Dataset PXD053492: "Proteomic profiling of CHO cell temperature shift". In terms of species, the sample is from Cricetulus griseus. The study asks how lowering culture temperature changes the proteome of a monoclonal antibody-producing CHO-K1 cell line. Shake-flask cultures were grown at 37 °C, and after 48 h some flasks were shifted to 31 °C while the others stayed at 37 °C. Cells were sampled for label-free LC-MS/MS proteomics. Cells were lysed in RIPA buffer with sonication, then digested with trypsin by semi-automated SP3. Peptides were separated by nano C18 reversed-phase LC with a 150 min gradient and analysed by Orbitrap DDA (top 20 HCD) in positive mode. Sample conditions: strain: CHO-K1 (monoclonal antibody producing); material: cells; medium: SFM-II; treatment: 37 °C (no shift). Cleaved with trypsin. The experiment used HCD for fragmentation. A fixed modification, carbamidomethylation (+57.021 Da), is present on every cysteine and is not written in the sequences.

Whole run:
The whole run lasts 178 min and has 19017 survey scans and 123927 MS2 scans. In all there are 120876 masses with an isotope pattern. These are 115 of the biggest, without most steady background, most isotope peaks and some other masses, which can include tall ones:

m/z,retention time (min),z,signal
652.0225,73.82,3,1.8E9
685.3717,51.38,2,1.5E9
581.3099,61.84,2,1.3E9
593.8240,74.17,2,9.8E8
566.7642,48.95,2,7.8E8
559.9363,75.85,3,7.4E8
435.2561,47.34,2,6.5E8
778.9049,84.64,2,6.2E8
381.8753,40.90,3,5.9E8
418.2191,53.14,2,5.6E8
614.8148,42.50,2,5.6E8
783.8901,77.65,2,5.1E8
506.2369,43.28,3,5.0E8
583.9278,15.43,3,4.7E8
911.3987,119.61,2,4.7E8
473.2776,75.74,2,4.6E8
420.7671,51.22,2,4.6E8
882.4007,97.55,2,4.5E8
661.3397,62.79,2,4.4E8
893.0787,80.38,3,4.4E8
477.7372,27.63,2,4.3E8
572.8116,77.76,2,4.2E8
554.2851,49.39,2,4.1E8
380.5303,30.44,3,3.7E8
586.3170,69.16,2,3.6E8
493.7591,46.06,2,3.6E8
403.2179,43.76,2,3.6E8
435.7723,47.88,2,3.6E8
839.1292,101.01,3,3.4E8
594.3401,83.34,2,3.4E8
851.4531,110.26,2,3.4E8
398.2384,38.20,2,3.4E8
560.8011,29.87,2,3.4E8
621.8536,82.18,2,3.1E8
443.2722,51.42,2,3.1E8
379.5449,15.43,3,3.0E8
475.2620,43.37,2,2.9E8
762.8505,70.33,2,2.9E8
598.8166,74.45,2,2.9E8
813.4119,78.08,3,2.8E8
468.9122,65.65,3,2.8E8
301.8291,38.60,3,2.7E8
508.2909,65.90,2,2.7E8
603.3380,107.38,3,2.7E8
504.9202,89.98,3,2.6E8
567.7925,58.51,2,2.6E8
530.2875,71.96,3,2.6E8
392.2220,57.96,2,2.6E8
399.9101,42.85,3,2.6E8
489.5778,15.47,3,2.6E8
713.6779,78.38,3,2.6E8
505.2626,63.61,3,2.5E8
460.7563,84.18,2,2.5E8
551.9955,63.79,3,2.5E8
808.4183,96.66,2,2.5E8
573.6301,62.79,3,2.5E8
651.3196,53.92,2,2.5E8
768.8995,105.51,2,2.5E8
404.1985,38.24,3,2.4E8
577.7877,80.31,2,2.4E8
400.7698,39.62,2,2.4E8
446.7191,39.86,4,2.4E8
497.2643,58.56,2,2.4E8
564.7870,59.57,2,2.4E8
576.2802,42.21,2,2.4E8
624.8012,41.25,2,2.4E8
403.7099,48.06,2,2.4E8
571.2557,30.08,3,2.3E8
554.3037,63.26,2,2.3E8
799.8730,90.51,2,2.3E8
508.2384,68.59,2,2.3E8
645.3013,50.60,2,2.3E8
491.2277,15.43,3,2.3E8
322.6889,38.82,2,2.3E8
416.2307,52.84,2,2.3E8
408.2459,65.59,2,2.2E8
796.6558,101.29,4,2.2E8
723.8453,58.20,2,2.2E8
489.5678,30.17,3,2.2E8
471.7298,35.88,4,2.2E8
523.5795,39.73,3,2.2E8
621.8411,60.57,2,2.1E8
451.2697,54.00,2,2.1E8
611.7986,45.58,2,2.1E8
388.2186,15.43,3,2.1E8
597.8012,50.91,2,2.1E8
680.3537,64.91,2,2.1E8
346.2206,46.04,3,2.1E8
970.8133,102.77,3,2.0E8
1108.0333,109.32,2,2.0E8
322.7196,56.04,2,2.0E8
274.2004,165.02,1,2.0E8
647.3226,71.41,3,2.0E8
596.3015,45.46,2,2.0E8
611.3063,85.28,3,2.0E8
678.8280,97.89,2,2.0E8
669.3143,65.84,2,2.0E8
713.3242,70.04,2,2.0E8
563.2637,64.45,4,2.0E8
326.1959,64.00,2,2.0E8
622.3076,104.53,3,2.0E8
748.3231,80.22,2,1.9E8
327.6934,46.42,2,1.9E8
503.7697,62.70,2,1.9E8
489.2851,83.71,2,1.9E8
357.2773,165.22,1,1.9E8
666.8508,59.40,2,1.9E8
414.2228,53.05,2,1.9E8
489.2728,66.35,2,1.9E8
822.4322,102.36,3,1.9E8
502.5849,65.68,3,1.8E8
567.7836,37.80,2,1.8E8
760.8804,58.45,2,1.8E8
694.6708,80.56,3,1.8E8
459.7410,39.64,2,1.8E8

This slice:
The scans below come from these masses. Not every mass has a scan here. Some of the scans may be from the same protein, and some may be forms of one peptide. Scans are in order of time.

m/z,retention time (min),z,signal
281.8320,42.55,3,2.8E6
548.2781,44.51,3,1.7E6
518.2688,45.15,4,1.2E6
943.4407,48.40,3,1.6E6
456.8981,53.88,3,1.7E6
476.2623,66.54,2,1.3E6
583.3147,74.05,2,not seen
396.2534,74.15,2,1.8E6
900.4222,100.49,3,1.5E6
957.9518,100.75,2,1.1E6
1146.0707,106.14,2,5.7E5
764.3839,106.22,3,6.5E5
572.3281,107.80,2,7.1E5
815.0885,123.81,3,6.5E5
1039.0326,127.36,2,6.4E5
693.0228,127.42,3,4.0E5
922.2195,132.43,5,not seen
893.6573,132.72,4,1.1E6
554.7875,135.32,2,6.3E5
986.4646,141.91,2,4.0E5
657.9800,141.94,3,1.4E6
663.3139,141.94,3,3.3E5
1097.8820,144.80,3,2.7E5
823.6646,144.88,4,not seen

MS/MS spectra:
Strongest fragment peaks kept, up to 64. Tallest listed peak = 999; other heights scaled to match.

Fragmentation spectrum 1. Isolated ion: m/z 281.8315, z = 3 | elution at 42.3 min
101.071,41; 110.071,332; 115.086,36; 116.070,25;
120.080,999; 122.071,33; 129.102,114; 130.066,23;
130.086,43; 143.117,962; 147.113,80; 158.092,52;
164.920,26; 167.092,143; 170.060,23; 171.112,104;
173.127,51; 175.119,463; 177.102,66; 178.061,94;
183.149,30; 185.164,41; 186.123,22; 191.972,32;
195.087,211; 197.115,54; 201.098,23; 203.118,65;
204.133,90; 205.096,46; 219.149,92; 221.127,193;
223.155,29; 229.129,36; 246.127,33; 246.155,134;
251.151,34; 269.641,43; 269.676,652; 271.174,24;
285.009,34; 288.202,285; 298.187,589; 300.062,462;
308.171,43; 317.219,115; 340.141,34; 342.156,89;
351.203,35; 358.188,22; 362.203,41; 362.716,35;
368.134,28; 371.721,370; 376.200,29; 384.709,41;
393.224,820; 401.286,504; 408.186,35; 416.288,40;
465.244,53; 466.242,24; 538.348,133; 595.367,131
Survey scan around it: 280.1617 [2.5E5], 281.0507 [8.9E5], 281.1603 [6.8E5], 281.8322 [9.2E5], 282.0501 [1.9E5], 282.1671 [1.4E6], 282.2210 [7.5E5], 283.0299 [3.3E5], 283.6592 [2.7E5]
Peak labels: y1 +R 175.119, y2 +L 288.202, y3 +L 401.286, y4 +H 538.348, y4^2+ 269.676, y5 +G 595.367, y5^2+ 298.187, y6^2+ +F 371.721, y1-NH3 158.092, y2-NH3 271.174, b5-H2O^2+ 269.641, a2 221.127, int GH-CO 167.092, int FG-CO 177.102, int GH 195.087, int FG 205.096, int HL-CO 223.155, int HL 251.151, int GHL 308.171, int FGH 342.156, immonium H 110.071, immonium F 120.080
First choice: TFGHLLR (0.99)
From: 26S proteasome non-ATPase regulatory subunit 2 (Psmd2, A0A061IBI6)

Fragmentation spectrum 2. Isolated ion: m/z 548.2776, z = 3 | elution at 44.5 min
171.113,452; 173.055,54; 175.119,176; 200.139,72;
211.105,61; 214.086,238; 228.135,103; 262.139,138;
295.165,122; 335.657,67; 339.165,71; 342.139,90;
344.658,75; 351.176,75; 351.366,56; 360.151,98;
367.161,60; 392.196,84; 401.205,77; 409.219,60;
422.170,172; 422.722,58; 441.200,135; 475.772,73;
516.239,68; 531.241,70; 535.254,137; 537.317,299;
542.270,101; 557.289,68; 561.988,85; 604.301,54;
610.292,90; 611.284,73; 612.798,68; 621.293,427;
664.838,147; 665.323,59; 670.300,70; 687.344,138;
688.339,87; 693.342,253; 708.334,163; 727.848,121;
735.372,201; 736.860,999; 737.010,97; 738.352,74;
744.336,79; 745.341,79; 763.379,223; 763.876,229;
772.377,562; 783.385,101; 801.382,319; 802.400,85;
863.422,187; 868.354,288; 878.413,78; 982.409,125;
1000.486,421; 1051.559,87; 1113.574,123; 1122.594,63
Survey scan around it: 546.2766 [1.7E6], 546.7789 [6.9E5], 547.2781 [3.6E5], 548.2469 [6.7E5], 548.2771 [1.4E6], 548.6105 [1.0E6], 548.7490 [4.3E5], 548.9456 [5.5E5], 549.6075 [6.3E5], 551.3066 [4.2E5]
Peak labels: y2 +DK 262.139, y3 +C 422.170, y4 +L 535.254, y6 +SL 735.372, y7 +Q 863.422, y8 +H 1000.486, y9 +I 1113.574, y9^2+ 557.289, y11^2+ +SQ 664.838, y12^2+ +G 693.342, y13^2+ +S 736.860, y14^2+ +A 772.377, b2 +VA 171.113, y10-NH3^2+ 612.798, y13-H2O^2+ 727.848, y14-NH3^2+ 763.876, b8-NH3 763.379, precursor-H2O^3+ 542.270, int SGSQ 360.151
First choice: VASGSQIHQSLLCDK (0.99)
From: Translation initiation factor eIF2B subunit epsilon (A0A8C2LPW1)

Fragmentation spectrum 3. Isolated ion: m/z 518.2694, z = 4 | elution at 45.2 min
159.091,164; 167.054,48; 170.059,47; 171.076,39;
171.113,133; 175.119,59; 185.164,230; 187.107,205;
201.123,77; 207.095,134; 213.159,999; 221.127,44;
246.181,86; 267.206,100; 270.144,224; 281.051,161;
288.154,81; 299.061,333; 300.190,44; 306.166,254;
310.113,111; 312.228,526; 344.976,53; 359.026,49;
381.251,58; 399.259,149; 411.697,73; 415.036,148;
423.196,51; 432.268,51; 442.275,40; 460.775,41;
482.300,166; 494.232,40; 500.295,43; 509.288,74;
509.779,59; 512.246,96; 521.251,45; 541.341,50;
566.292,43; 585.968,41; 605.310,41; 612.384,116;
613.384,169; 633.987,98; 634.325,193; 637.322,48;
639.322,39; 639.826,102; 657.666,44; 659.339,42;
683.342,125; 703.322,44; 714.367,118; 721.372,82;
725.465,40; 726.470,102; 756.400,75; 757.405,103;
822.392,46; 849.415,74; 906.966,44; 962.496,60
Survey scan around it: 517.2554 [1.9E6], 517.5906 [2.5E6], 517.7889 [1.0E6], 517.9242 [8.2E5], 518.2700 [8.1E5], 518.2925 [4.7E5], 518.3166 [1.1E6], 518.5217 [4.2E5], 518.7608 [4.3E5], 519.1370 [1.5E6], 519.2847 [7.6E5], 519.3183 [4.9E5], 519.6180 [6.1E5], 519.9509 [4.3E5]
Against scan 2, this peptide measures about 427.24 Da heavier. Recurring here: that scan's b2. Shifted by that mass, divided by the ion's charge: scan 2's y3 to 849.415 (y7 here), y4 to 962.496 (y8 here), y12^2+ to 906.966 (y16^2+ here).
Peak labels: y2 +VK 246.181, y7 849.415, y8 +L 962.496, y12^2+ 714.367, y15^3+ +SQI 585.968, y16^2+ +G 906.966, y17^3+ +S 633.987, y18^3+ +A 657.666, b2 +VA 171.113, y11-NH3^2+ 637.322, b6-H2O 512.246, y17^3+ iso1 634.325
First choice: VASGSQIHQSLLCDKAEVK (0.90)
From: Translation initiation factor eIF2B subunit epsilon (A0A8C2LPW1)

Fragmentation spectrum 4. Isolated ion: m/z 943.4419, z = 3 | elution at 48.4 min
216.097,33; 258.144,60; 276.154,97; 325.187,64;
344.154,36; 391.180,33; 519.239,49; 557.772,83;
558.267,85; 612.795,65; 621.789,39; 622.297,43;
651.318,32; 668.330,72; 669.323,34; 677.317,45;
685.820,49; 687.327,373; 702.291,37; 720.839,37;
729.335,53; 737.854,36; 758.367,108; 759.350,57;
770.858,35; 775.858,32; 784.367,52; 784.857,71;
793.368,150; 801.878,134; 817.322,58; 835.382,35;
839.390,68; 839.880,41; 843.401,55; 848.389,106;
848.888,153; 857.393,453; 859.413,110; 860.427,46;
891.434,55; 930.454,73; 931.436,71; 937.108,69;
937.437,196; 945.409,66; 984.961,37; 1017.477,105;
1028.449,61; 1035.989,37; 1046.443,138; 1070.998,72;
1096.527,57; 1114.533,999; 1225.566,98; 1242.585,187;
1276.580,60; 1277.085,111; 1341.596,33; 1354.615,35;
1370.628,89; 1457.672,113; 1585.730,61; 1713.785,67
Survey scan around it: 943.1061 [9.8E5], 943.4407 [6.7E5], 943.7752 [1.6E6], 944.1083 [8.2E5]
Peak labels: y2 +EK 276.154, y3 +D 391.180, y5 +GA 519.239, y7 +PA 687.327, y8 +A 758.367, y9 +T 859.413, y10 +A 930.454, y11 +S 1017.477, y12 +P 1114.533, y12^2+ 557.772, y13 +Q 1242.585, y14 +Q 1370.628, y14^2+ 685.820, y15 +S 1457.672, y15^2+ 729.335, y16 +Q 1585.730, y16^2+ 793.368, y18^2+ +PV 891.434, b11^2+ 622.297, b19^2+ 1035.989, b25^2+ 1277.085, b26^2+ +E 1341.596, y2-H2O 258.144, y7-H2O 669.323, y12-H2O 1096.527, y13-H2O^2+ 612.795, y16-H2O^2+ 784.367, b11-H2O 1225.566, b12-NH3 1354.615, b12-H2O^2+ 677.317, b13-H2O^2+ 720.839, b14-H2O^2+ 784.857, b15-H2O^2+ 848.888, precursor-H2O^3+ 937.437, int QS 216.097, int PVQ 325.187, int QSQ 344.154, int PVQSQQ 668.330
First choice: [Carbamyl]-MEEGGRDKTPVQSQQPSATAPAGADEK (0.50) or MEEGGRDK[Carbamyl]TPVQSQQPSATAPAGADEK (0.05)
From: 26S proteasome non-ATPase regulatory subunit 2 (Psmd2, A0A061IBI6), if the peptide is right

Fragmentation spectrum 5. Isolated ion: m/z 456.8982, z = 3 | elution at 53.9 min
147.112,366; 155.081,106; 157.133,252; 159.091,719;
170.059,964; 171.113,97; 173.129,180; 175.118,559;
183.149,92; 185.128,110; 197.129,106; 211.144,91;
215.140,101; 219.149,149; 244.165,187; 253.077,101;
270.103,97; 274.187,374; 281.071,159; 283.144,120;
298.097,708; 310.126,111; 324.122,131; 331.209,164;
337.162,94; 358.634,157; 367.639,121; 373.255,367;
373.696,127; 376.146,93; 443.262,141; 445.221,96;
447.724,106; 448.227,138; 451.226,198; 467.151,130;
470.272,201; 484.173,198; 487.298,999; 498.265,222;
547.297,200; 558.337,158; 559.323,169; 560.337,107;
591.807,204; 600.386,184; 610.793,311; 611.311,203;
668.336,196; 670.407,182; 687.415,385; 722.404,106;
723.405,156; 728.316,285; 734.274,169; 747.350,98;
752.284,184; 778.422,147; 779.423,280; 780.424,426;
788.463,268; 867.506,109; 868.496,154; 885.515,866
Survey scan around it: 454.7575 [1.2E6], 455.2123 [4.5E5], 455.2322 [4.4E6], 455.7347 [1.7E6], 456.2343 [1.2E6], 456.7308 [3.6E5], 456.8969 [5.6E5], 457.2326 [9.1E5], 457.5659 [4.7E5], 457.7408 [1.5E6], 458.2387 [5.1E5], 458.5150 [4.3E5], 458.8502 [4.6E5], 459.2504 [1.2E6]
Peak labels: y1 +R 175.118, y2 +V 274.187, y3 +V 373.255, y4 +N 487.298, y5 +L 600.386, y6 +S 687.415, y7 +T 788.463, y8 +P 885.515, y8^2+ 443.262, y10^2+ +CH 591.807, b3 +WCH 484.173, y4-NH3 470.272, y8-H2O 867.506, y8-NH3 868.496, precursor-NH3^3+ 451.226, int CH-CO 270.103, int CH 298.097, immonium W 159.091
First choice: WCHPTSLNVVR (0.99)
From: Translation initiation factor eIF2B subunit epsilon (A0A8C2LPW1)

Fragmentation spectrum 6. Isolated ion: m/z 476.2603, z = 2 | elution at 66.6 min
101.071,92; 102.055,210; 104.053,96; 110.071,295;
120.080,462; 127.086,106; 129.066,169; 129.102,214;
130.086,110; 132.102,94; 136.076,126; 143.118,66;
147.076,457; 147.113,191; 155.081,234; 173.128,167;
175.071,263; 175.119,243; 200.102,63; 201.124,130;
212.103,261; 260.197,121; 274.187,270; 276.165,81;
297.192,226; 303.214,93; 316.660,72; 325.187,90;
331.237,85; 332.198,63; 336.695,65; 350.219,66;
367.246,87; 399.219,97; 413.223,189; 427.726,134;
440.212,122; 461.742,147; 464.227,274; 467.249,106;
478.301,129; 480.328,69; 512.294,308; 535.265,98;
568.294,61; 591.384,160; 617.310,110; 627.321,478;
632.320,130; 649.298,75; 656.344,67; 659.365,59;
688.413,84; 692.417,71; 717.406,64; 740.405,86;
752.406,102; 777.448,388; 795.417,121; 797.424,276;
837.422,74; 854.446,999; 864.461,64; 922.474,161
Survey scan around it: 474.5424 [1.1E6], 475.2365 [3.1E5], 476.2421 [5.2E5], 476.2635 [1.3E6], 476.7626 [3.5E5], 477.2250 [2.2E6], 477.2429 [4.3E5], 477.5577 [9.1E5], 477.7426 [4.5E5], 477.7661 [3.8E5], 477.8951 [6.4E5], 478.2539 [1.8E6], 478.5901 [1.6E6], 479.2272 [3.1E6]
Peak labels: y1 +K 147.113, y2 +I 260.197, y3 +A 331.237, y4 +F 478.301, y5 +L 591.384, y7 +GE 777.448, b2 +SS 175.071, y1-H2O 129.102, y1-NH3 130.086, a2 147.076, int LFA 332.198, immonium E 102.055, immonium F 120.080
First choice: SSGELFAIK (0.99)
From: Serine/threonine-protein kinase N1 (Pkn1, A0A9J7JIW6)

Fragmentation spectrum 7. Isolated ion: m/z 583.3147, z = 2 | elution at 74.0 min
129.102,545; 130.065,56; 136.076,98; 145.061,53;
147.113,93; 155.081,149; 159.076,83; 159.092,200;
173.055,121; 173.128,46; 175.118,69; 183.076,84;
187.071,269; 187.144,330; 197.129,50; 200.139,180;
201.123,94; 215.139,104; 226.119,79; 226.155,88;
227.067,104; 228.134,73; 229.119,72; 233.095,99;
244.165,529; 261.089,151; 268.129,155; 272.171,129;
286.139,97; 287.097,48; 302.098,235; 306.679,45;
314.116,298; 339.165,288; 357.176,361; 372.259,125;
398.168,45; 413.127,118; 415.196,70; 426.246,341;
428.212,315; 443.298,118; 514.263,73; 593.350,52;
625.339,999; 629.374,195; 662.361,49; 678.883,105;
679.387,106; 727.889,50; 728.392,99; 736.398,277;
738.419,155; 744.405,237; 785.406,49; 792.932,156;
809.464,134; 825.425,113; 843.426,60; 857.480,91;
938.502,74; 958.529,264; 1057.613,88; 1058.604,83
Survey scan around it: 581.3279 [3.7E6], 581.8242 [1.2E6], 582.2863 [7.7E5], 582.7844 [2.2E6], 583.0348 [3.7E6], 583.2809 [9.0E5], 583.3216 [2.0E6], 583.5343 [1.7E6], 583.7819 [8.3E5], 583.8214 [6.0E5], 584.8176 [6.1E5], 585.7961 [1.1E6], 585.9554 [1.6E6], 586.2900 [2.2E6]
Peak labels: y1 +R 175.118, y7 625.339, y8 +L 738.419, y9 +A 809.464, b3 +[Acetyl]-AAT 286.139, b4 +A 357.176, b5 +A 428.212, b3-H2O 268.129, b4-H2O 339.165, int GPA 226.119
First choice: [Acetyl]-AATAALPGPAAGR (0.90)
From: Translation initiation factor eIF2B subunit epsilon (A0A8C2LPW1)

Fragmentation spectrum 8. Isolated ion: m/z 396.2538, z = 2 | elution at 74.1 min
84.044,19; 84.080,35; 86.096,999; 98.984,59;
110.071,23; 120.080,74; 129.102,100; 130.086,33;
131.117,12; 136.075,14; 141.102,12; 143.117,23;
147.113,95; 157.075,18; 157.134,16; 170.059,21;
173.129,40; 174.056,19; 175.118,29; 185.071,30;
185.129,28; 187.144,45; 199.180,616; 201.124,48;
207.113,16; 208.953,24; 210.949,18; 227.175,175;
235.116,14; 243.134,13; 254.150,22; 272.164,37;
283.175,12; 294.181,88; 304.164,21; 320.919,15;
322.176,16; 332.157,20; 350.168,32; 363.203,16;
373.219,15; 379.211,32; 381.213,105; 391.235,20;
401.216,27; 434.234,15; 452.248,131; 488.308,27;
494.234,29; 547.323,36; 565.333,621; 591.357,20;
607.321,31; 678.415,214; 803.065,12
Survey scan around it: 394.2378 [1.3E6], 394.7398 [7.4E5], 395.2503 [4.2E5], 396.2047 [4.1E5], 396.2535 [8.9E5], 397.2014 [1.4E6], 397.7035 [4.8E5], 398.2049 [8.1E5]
Peak labels: y1 +K 147.113, y2 +F 294.181, y3 +S 381.213, y4 +A 452.248, y5 +L 565.333, y6 +L 678.415, b2 +LL 227.175, y1-H2O 129.102, y1-NH3 130.086, y3-H2O 363.203, y5-H2O 547.323, a2 199.180, int LA-CO 157.134, int LA 185.129, immonium K-NH3 84.080, immonium L/I 86.096, immonium F 120.080
First choice: LLLASFK (0.95)
From: Syntaxin-8 (Stx8, A0A9J7GCN9)

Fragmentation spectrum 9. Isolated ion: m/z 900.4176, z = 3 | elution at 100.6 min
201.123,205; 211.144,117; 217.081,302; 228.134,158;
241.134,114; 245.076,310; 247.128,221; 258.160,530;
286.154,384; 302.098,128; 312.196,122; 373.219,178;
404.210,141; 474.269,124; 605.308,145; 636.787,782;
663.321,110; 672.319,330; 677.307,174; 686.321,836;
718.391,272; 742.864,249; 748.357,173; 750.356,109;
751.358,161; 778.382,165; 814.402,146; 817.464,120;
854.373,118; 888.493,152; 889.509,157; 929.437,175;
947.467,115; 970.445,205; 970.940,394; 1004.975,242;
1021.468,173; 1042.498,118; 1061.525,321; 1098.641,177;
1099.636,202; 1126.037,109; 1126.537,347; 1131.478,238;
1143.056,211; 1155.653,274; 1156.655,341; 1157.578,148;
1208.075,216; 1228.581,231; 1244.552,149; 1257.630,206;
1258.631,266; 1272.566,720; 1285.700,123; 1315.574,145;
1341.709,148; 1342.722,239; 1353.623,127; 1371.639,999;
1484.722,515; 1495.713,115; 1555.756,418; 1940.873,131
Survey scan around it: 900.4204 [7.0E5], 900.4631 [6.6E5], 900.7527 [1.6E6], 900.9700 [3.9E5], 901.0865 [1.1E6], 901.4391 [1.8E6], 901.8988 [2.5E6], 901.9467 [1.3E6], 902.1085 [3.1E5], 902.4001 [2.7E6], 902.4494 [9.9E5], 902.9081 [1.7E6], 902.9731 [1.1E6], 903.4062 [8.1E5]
Peak labels: y5 663.321, y6 +S 750.356, y12^2+ 677.307, y17^2+ 970.445, y20^2+ +PLT 1126.037, b2 +WV 286.154, a2 258.160, y17^2+ iso1 970.940
First choice: WVYPLTPEVNFTDSTAQSYTHSR (0.85)
From: Translation initiation factor eIF2B subunit epsilon (A0A8C2LPW1)

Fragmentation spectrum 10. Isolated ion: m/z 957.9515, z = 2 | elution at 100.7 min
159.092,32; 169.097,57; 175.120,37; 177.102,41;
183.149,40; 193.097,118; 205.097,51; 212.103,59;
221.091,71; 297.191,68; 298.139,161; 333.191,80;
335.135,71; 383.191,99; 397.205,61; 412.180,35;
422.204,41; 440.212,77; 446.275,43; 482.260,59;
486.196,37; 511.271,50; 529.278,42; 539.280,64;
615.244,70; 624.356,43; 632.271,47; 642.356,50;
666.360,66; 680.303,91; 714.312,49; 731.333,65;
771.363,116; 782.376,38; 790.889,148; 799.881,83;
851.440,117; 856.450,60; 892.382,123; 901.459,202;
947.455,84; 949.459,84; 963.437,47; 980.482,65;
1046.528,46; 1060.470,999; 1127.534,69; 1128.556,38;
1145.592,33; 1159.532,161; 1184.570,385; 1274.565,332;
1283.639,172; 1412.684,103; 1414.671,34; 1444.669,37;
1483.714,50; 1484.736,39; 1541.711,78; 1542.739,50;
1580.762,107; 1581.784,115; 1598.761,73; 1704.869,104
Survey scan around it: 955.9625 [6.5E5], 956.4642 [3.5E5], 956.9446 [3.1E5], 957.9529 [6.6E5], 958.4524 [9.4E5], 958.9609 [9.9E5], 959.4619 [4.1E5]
Peak labels: y2 +WK 333.191, y3 +L 446.275, y5 +GY 666.360, y7 +GQ 851.440, y8 +E 980.482, y10 +GF 1184.570, y11 +V 1283.639, y12 +E 1412.684, y13 +A 1483.714, y14 +P 1580.762, y14^2+ 790.889, b2 +GY 221.091, b3 +N 335.135, b6 +PAE 632.271, b7 +V 731.333, y14-NH3^2+ 782.376, b5-NH3 486.196, b6-NH3 615.244, b7-NH3 714.312, a2 193.097, int PAE 298.139, int PAEV 397.205, int NPAE 412.180, immonium W 159.092
First choice: GYNPAEVGFEGQGYLWK (0.99)
From: Translation initiation factor eIF2B subunit epsilon (A0A8C2LPW1)
Apparently also in the isolation window: GFIGPGIDVPAPDMSTGER (2+), giving y1 175.120, b2 205.097, b6 529.278, b7 642.356, y6 680.303, b9 856.450, y8 892.382, y10 1060.470, y11 1159.532, y12 1274.565, y14 1444.669

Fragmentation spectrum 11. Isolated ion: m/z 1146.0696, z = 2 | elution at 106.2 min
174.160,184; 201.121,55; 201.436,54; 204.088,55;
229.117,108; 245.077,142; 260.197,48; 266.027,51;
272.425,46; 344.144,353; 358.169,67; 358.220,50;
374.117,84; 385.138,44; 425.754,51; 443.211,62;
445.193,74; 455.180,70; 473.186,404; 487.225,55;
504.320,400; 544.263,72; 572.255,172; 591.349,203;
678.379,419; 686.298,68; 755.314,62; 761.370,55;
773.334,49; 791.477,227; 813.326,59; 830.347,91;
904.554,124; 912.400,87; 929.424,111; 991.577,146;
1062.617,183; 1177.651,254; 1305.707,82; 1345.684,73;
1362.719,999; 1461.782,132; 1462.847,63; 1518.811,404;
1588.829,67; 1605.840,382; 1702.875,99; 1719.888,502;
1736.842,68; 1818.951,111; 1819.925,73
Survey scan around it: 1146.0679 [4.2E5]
Peak labels: y2 +IK 260.197, y4 +PF 504.320, y5 +S 591.349, y6 +S 678.379, y7 +L 791.477, y8 +L 904.554, y9 +S 991.577, y10 +A 1062.617, y11 +D 1177.651, y12 +Q 1305.707, y13 +G 1362.719, y14 +V 1461.782, y15 +G 1518.811, y16 +S 1605.840, y17 +N 1719.888, y18 +V 1818.951, b2 +VE 229.117, b3 +D 344.144, b4 +E 473.186, b5 +V 572.255, b6 +N 686.298, b7 +S 773.334, b8 +G 830.347, b9 +V 929.424, y13-NH3 1345.684, y16-NH3 1588.829, y17-NH3 1702.875, b4-H2O 455.180, b7-H2O 755.314, b8-NH3 813.326, b9-NH3 912.400, a2 201.121, a4 445.193, a5 544.263, int ED 245.077, int VNSG 358.169, int EDE 374.117
First choice: VEDEVNSGVGQDASLLSSPFIK (0.99)
From: SLC35A4 upstream open reading frame protein (LOC113830746, A0A9J7FHC2)

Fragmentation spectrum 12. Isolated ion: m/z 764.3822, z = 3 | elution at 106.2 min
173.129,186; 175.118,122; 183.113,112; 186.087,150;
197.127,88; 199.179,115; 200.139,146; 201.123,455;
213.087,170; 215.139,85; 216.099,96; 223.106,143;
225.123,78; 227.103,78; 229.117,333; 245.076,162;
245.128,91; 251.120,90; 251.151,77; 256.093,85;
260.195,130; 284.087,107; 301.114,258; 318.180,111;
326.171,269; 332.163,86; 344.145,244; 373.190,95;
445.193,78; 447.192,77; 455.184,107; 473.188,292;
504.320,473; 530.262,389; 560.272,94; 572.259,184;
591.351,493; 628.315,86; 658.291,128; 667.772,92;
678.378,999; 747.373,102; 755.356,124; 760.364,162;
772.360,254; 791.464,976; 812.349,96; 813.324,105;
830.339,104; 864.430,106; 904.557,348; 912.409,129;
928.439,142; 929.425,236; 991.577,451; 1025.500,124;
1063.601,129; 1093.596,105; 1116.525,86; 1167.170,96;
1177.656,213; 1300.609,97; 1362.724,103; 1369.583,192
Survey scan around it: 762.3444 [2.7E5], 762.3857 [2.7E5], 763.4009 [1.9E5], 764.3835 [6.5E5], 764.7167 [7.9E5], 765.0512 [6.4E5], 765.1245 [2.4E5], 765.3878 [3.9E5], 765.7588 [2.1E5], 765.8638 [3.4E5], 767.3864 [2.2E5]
The same neutral mass as scan 11, in a different charge state and at about the same time. Shared peaks include that scan's y4, y5, y6, y7, y8, y9, y11 and y13.
Peak labels: y2 +IK 260.195, y4 +PF 504.320, y5 +S 591.351, y6 +S 678.378, y7 +L 791.464, y8 +L 904.557, y9 +S 991.577, y11 +DA 1177.656, y13 +GQ 1362.724, b2 +VE 229.117, b3 +D 344.145, b4 +E 473.188, b5 +V 572.259, b8 +NSG 830.339, b9 +V 929.425, b4-H2O 455.184, b8-H2O 812.349, b8-NH3 813.324, b9-NH3 912.409, b14-H2O 1369.583, a2 201.123, a4 445.193, int GQ 186.087, int ED 245.076, int PF 245.128, int GQD 301.114, int SPF 332.163
First choice: VEDEVNSGVGQDASLLSSPFIK (0.99)
From: SLC35A4 upstream open reading frame protein (LOC113830746, A0A9J7FHC2)

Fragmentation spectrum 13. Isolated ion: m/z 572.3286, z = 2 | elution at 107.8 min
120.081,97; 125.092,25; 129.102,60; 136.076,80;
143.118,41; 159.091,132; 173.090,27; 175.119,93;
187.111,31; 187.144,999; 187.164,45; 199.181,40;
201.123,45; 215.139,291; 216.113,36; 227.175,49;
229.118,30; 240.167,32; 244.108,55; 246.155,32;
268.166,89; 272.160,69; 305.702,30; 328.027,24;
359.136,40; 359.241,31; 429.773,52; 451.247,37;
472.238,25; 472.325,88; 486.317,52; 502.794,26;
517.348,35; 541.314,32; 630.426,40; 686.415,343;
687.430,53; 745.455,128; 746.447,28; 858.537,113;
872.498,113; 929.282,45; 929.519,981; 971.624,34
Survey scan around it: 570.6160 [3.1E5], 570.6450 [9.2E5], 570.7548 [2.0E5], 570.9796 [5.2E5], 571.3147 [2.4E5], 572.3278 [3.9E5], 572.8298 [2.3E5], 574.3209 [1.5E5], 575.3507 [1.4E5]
Peak labels: y1 +R 175.119, y2 +A 246.155, y3 +L 359.241, y4 +L 472.325, y6 +DV 686.415, y7 +W 872.498, y8 +G 929.519, b2 +TL 215.139, b3 +G 272.160, a2 187.144, int LL-CO 199.181, int GW-CO 216.113, int LL 227.175, int GW 244.108, int GWD 359.136, immonium W 159.091
First choice: TLGWDVLLAR (0.99)
From: Serine/threonine-protein kinase N1 (Pkn1, A0A9J7JIW6)

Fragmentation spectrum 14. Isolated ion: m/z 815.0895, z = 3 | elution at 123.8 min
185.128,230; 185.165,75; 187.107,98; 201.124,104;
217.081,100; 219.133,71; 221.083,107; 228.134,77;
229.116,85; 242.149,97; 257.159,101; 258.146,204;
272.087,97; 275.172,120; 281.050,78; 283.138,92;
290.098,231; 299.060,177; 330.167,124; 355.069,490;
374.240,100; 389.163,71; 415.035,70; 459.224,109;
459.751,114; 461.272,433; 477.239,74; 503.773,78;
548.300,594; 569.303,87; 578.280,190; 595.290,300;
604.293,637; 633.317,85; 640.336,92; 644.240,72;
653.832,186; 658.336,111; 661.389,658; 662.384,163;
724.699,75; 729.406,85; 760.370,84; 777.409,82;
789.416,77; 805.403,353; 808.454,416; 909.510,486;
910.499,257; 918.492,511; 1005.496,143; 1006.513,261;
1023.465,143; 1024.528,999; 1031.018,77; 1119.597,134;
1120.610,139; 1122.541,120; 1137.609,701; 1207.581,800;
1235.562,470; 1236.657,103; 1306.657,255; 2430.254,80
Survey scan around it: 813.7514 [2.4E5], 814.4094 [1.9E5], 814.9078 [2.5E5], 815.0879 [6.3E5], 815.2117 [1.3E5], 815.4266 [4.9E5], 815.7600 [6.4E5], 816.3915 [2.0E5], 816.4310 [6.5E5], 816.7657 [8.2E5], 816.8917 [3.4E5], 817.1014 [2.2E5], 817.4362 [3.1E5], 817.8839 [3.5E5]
Peak labels: y2 +QK 275.172, y3 +V 374.240, y4 +S 461.272, y5 +S 548.300, y6 +I 661.389, y7 +F 808.454, y8 +T 909.510, y9 +D 1024.528, y10 +L 1137.609, y10^2+ 569.303, b2 +IA 185.128, b6 658.336, b7 +F 805.403, b8 +L 918.492, b8^2+ 459.751, b11 +SSD 1207.581, b11^2+ 604.293, b12 +V 1306.657, b12^2+ 653.832, y2-H2O 257.159, y2-NH3 258.146, y9-H2O 1006.513, y10-H2O 1119.597, b6-H2O 640.336, b11-H2O^2+ 595.290, a7 777.409, int SV 187.107, int LS 201.124, int DT 217.081, int VQ 228.134, int LD 229.116, int SSD-H2O 272.087, int SSD 290.098, int LDT 330.167, y10-H2O iso1 1120.610
First choice: IATKEDFLSSDVLDTFISSVQK (0.99)
From: Heparanase (Hpse, A0A061INU8)

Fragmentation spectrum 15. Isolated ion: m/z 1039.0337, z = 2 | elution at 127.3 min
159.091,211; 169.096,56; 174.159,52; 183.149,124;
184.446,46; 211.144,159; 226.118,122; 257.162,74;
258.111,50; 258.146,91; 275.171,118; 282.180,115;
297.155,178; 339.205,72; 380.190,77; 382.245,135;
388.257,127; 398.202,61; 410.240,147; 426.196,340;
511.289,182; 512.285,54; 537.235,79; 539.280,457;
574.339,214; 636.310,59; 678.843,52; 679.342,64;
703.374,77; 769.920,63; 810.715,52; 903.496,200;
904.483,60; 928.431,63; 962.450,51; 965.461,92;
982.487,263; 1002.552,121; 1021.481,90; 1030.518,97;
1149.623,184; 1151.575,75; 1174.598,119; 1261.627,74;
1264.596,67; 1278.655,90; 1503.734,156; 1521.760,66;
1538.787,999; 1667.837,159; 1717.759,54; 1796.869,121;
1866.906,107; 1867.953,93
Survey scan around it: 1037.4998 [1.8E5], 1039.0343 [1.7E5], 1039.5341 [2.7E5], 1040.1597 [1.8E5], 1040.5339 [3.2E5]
Peak labels: y2 +QK 275.171, y3 +L 388.257, y4 +W 574.339, y5 +E 703.374, y7 +SL 903.496, y8 +V 1002.552, y9 +F 1149.623, y10 +E 1278.655, y12 +PY 1538.787, y13 +E 1667.837, y16 +AGA 1866.906, y17^2+ +P 982.487, b2 +LP 211.144, b3 +A 282.180, b4 +G 339.205, b5 +A 410.240, b6 +E 539.280, b9 +PYE 928.431, b11 +FV 1174.598, b12 +S 1261.627, b14 +LE 1503.734, y2-H2O 257.162, y2-NH3 258.146, y12-NH3 1521.760, a2 183.149, a5 382.245, a6 511.289, precursor-NH3^2+ 1030.518, int PA 169.096, int PAG 226.118, int PAGA 297.155, int PAGAE 426.196, int PYEF 537.235, immonium W 159.091
First choice: LPAGAEPYEFVSLEWLQK (0.99)
From: Ubiquitin carboxyl-terminal hydrolase 48 (Usp48, A0A8C2MRB8)

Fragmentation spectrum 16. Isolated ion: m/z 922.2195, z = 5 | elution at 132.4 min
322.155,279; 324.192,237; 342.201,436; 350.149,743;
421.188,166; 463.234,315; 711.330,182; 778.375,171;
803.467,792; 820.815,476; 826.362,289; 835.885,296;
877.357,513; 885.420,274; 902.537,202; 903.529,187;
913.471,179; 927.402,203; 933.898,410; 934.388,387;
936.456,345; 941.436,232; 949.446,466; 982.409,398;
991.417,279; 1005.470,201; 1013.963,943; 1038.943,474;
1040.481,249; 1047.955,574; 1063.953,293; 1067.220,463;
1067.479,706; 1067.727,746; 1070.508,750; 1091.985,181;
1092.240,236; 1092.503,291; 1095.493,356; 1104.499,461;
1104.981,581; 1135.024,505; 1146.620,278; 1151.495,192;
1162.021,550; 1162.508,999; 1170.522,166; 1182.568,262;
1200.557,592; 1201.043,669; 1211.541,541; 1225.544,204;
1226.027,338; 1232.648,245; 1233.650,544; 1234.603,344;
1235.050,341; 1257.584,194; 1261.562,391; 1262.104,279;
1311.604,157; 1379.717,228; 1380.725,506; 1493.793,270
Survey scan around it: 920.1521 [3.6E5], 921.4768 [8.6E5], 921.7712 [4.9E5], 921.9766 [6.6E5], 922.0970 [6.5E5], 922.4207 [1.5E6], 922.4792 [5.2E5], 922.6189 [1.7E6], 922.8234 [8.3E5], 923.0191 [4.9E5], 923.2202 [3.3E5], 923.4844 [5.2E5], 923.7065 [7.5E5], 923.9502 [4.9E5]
Peak labels: y6 711.330, y7 +D 826.362, y10 +KDI 1182.568, y11 +E 1311.604, y13^2+ +ML 778.375, y14^2+ +D 835.885, y15^2+ +V 885.420, y16^2+ +Q 949.446, y17^2+ +E 1013.963, y18^2+ +I 1070.508, y19^2+ +E 1135.024, y20^2+ +M 1200.557, b3 +EIV 342.201, b16^2+ 933.898, b17^2+ +D 991.417, b18^2+ +L 1047.955, b19^2+ +L 1104.499, y17-NH3^2+ 1005.470, b3-H2O 324.192, b17-H2O^2+ 982.409, b18-H2O^2+ 1038.943, b19-H2O^2+ 1095.493, b21-H2O^2+ 1225.544, b21-NH3^2+ 1226.027
First choice: EIVPYNMAHNAEHEACDLLMEIEQVDMLEKDIDENAYSK (0.90)
From: 26S proteasome non-ATPase regulatory subunit 2 (Psmd2, A0A061IBI6)

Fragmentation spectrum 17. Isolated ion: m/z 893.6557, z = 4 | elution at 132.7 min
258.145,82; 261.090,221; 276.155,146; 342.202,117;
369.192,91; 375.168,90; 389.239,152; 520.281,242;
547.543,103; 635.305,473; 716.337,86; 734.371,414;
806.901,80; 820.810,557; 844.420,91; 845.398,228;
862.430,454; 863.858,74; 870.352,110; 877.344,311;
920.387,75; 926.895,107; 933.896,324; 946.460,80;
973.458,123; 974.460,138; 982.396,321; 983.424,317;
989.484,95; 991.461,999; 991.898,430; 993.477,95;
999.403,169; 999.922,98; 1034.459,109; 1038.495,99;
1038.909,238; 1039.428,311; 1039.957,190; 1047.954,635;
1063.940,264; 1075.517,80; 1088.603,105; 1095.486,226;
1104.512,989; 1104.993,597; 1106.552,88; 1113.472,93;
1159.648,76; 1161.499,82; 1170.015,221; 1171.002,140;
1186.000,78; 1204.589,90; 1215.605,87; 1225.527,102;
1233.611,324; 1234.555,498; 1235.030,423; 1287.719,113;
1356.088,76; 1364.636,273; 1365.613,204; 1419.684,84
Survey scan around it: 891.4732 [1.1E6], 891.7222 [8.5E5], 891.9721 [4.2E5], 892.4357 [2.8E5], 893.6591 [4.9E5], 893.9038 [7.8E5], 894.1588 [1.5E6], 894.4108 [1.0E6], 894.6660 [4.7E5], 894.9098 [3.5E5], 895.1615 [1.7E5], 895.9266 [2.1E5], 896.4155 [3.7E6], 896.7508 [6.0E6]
Compared with scan 16, the neutral mass is about 1035.47 Da lighter. Recurring here: scan 16's b3, b16^2+, b18^2+ and b19^2+.
Peak labels: y2 +EK 276.155, y3 +L 389.239, y4 +M 520.281, y5 +D 635.305, y6 +V 734.371, y7 +Q 862.430, y8 +E 991.461, y10 +EI 1233.611, y11 +M 1364.636, b3 +EIV 342.202, b16^2+ 933.896, b18^2+ +DL 1047.954, b19^2+ +L 1104.512, b20^2+ +M 1170.015, b21^2+ +E 1234.555, y2-H2O 258.145, y7-H2O 844.420, y7-NH3 845.398, y8-H2O 973.458, y8-NH3 974.460, y10-H2O 1215.605, b17-H2O^2+ 982.396, b18-NH3^2+ 1039.428, b19-H2O^2+ 1095.486, b20-NH3^2+ 1161.499, b21-H2O^2+ 1225.527, int ME 261.090, int PYN 375.168
First choice: EIVPYNMAHNAEHEACDLLMEIEQVDMLEK (0.90)
From: 26S proteasome non-ATPase regulatory subunit 2 (Psmd2, A0A061IBI6)

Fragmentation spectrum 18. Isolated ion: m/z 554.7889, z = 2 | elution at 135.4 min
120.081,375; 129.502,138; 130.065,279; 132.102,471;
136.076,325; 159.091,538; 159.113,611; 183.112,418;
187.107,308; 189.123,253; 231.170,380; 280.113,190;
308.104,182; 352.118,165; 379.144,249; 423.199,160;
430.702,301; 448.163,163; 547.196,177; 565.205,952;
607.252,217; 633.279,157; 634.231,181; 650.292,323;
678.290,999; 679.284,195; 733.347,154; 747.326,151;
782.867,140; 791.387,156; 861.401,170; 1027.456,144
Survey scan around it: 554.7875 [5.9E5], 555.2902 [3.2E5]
Peak labels: y1 +L 132.102, y2 +V 231.170, b2 +CF 308.104, b3 +A 379.144, b5 +AD 565.205, b6 +I 678.290, b7 +I 791.387, b5-H2O 547.196, a2 280.113, a6 650.292, int SV-CO 159.113, int SV 187.107, immonium F 120.081
First choice: CFAADIISVL (0.99)
From: 26S proteasome non-ATPase regulatory subunit 2 (Psmd2, A0A061IBI6)

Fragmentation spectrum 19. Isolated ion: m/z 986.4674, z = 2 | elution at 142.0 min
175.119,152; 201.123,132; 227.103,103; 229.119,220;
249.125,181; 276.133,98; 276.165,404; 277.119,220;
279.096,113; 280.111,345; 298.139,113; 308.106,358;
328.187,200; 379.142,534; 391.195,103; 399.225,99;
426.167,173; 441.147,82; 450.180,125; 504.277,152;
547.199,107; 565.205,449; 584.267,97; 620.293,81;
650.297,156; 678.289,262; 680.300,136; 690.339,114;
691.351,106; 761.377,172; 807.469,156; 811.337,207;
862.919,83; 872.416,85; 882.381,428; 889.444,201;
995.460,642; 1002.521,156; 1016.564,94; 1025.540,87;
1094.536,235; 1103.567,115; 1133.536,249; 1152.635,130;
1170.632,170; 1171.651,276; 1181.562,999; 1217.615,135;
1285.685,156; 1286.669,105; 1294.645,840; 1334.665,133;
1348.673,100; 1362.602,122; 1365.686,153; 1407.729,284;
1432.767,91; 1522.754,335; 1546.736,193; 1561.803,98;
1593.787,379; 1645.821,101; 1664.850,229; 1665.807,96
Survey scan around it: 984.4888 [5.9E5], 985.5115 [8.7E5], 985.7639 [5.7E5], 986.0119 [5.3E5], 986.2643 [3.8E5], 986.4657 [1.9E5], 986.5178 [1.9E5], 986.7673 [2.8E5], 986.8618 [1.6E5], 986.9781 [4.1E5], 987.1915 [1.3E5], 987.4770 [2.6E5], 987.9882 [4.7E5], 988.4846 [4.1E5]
Relative to scan 18, the neutral mass is about 863.36 Da heavier. The peaks in common include that scan's b2, b3, b5 and b6. Moved by the same mass: scan 18's y1 to 995.460 (y9 here), y2 to 1094.536 (y10 here).
Peak labels: y1 +R 175.119, y6 680.300, y7 +M 811.337, y8 +A 882.381, y9 +L 995.460, y10 +V 1094.536, y11 +S 1181.562, y12 +I 1294.645, y13 +I 1407.729, y14 +D 1522.754, y15 +A 1593.787, y16 +A 1664.850, b2 +CF 308.106, b3 +A 379.142, b4 +A 450.180, b5 +D 565.205, b6 +I 678.289, b5-H2O 547.199, a2 280.111, a6 650.297, int IS 201.123, int DI 229.119
First choice: CFAADIISVLAMTMSGER (0.99)
From: 26S proteasome non-ATPase regulatory subunit 2 (Psmd2, A0A061IBI6)

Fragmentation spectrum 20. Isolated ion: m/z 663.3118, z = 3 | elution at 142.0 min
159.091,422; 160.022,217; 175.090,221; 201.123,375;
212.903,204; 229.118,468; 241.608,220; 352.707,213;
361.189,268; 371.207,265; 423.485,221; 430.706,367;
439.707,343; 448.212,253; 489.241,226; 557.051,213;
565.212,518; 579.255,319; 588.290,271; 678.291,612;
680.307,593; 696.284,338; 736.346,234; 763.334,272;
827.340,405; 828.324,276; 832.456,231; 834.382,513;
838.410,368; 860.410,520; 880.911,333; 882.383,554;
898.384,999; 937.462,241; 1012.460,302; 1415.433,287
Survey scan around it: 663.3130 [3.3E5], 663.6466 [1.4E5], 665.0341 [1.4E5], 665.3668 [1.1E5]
Compared with scan 19, this peptide measures about 15.99 Da heavier. Shared peaks include that scan's b5, b6 and y6. Shifted by that mass: that scan's y7 to 827.340, y8 to 898.384.
Peak labels: y3 +GER 361.189, y4 +S 448.212, y5 +M 579.255, y6 +T 680.307, y7 +M[Oxidation] 827.340, y8 +A 898.384, b5 565.212, b6 +I 678.291, y8-CH4SO 834.382, b8-H2O 860.410
First choice: CFAADIISVLAM[Oxidation]TMSGER (0.90)
From: 26S proteasome non-ATPase regulatory subunit 2 (Psmd2, A0A061IBI6)

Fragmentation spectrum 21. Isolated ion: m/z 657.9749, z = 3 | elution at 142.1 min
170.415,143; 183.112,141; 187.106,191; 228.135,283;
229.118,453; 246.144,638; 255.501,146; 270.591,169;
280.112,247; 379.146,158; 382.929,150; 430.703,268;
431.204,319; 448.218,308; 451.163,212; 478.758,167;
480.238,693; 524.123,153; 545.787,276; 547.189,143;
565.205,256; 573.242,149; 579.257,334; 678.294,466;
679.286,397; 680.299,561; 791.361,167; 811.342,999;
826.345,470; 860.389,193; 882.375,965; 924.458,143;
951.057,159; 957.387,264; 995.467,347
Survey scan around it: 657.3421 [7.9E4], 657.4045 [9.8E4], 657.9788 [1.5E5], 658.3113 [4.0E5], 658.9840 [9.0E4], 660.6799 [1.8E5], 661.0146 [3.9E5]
The same neutral mass as scan 19, in a different charge state and at about the same time. Shared peaks include scan 19's b3, b5, b6, y6, y7, y8 and y9.
Peak labels: y4 448.218, y5 +M 579.257, y6 +T 680.299, y7 +M 811.342, y8 +A 882.375, y9 +L 995.467, b3 +CFA 379.146, b5 +AD 565.205, b6 +I 678.294, b7 +I 791.361, b5-H2O 547.189, b8-H2O 860.389, a2 280.112, int SV 187.106, int DI 229.118
First choice: CFAADIISVLAMTMSGER (0.90)
From: 26S proteasome non-ATPase regulatory subunit 2 (Psmd2, A0A061IBI6)

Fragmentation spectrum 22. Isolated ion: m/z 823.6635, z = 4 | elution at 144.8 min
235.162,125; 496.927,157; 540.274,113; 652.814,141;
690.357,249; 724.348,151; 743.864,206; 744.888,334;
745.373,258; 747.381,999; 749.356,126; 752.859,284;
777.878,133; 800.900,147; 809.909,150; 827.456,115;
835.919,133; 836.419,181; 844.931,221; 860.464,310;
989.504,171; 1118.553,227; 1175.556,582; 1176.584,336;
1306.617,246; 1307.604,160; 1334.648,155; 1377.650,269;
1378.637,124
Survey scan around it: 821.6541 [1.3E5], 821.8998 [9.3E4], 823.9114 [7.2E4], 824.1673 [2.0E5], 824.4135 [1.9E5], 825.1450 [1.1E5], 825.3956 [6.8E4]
Peak labels: y6 690.357, y7 +G 747.381, y8 +I 860.464, y9 +E 989.504, y10 +E 1118.553, y11 +G 1175.556, y12 +M 1306.617, y13 +A 1377.650, b15^2+ 724.348, b16^2+ +G 752.859, b18^2+ +IA 844.931, b16-H2O^2+ 743.864, b17-NH3^2+ 800.900, b18-H2O^2+ 835.919, b18-NH3^2+ 836.419
First choice: EAPADMGAHQGVAVLGIALIAMGEEIGAEMALR (0.90)
From: 26S proteasome non-ATPase regulatory subunit 2 (Psmd2, A0A061IBI6)

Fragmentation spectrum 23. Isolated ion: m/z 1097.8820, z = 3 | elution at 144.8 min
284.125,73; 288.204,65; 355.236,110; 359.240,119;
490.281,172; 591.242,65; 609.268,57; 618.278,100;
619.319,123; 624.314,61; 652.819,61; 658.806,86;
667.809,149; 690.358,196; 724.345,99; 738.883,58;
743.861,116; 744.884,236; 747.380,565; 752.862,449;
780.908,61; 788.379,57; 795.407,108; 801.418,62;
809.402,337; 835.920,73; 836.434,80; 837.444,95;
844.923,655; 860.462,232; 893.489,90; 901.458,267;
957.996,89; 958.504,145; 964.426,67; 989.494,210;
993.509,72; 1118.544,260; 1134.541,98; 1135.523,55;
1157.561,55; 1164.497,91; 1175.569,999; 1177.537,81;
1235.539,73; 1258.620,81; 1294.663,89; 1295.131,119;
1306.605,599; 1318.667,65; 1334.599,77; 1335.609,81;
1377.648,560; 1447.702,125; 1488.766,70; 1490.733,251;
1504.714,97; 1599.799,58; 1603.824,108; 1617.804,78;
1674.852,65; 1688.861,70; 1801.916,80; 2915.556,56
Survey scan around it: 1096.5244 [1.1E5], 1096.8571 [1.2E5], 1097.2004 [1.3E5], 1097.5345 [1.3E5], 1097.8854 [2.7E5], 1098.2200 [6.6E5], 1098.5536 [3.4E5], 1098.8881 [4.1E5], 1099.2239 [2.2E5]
The same neutral mass as scan 22, in a different charge state and at about the same time. The peaks in common include scan 22's y6, y7, y8, y9, y10, y11, y12 and y13.
Peak labels: y2 +LR 288.204, y3 +A 359.240, y4 +M 490.281, y5 +E 619.319, y6 +A 690.358, y7 +G 747.380, y8 +I 860.462, y9 +E 989.494, y10 +E 1118.544, y11 +G 1175.569, y12 +M 1306.605, y13 +A 1377.648, y14 +I 1490.733, y15 +L 1603.824, y16 +A 1674.852, b12 1164.497, b13 +A 1235.539, b13^2+ 618.278, b14 +V 1334.599, b14^2+ 667.809, b15 +L 1447.702, b15^2+ 724.345, b16 +G 1504.714, b16^2+ 752.862, b17 +I 1617.804, b17^2+ 809.402, b18 +A 1688.861, b18^2+ 844.923, b19 +L 1801.916, b19^2+ 901.458, b20^2+ +I 957.996, b21^2+ +A 993.509, y11-H2O 1157.561, y30-H2O^2+ 1488.766, b13-H2O^2+ 609.268, b14-H2O^2+ 658.806, b16-H2O^2+ 743.861, b17-H2O 1599.799, b18-H2O^2+ 835.920, int PAD 284.125, int LGIA 355.236, b20^2+ iso1 958.504, b14 iso1 1335.609
First choice: EAPADMGAHQGVAVLGIALIAMGEEIGAEMALR (0.98)
From: 26S proteasome non-ATPase regulatory subunit 2 (Psmd2, A0A061IBI6)

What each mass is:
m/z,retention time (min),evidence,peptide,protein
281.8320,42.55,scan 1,TFGHLLR,Psmd2
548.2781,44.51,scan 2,VASGSQIHQSLLCDK,Translation initiation factor eIF2B subunit epsilon (A0A8C2LPW1)
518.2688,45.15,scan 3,VASGSQIHQSLLCDKAEVK,Translation initiation factor eIF2B subunit epsilon (A0A8C2LPW1)
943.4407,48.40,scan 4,[Carbamyl]-MEEGGRDKTPVQSQQPSATAPAGADEK (uncertain),"Psmd2, if the peptide is right"
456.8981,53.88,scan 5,WCHPTSLNVVR,Translation initiation factor eIF2B subunit epsilon (A0A8C2LPW1)
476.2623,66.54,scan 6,SSGELFAIK,Pkn1
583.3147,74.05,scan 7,[Acetyl]-AATAALPGPAAGR,Translation initiation factor eIF2B subunit epsilon (A0A8C2LPW1)
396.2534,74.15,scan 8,LLLASFK,Stx8
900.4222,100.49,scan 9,WVYPLTPEVNFTDSTAQSYTHSR,Translation initiation factor eIF2B subunit epsilon (A0A8C2LPW1)
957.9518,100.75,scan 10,GYNPAEVGFEGQGYLWK,Translation initiation factor eIF2B subunit epsilon (A0A8C2LPW1)
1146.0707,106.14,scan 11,VEDEVNSGVGQDASLLSSPFIK,SLC35A4 upstream open reading frame protein (A0A9J7FHC2)
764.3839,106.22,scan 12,VEDEVNSGVGQDASLLSSPFIK,SLC35A4 upstream open reading frame protein (A0A9J7FHC2)
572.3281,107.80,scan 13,TLGWDVLLAR,Pkn1
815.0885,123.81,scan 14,IATKEDFLSSDVLDTFISSVQK,Hpse
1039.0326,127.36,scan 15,LPAGAEPYEFVSLEWLQK,Usp48
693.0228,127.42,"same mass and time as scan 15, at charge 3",LPAGAEPYEFVSLEWLQK,Usp48
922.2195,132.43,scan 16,EIVPYNMAHNAEHEACDLLMEIEQVDMLEKDIDENAYSK,Psmd2
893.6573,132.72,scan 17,EIVPYNMAHNAEHEACDLLMEIEQVDMLEK,Psmd2
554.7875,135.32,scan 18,CFAADIISVL,Psmd2
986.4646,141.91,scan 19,CFAADIISVLAMTMSGER,Psmd2
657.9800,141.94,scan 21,CFAADIISVLAMTMSGER,Psmd2
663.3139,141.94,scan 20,CFAADIISVLAM[Oxidation]TMSGER,Psmd2
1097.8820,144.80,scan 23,EAPADMGAHQGVAVLGIALIAMGEEIGAEMALR,Psmd2
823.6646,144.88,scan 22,EAPADMGAHQGVAVLGIALIAMGEEIGAEMALR,Psmd2

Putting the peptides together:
- Scans 1, 16, 17, 18, 19, 20, 21, 22 and 23: 6 peptides of 26S proteasome non-ATPase regulatory subunit 2 (Psmd2, A0A061IBI6). These scans cover residues 120-137, 190-228 and 641-680 of its 908 residues. Scan 4 may belong here too.
- Scans 2, 3, 5, 7, 9 and 10: 6 peptides of Translation initiation factor eIF2B subunit epsilon (A0A8C2LPW1). These scans cover residues 3-15, 107-117, 313-335, 398-416 and 478-494 of its 717 residues.
- Scans 6 and 13: 2 peptides of Serine/threonine-protein kinase N1 (Pkn1, A0A9J7JIW6). These scans cover residues 637-645 and 901-910 of its 967 residues.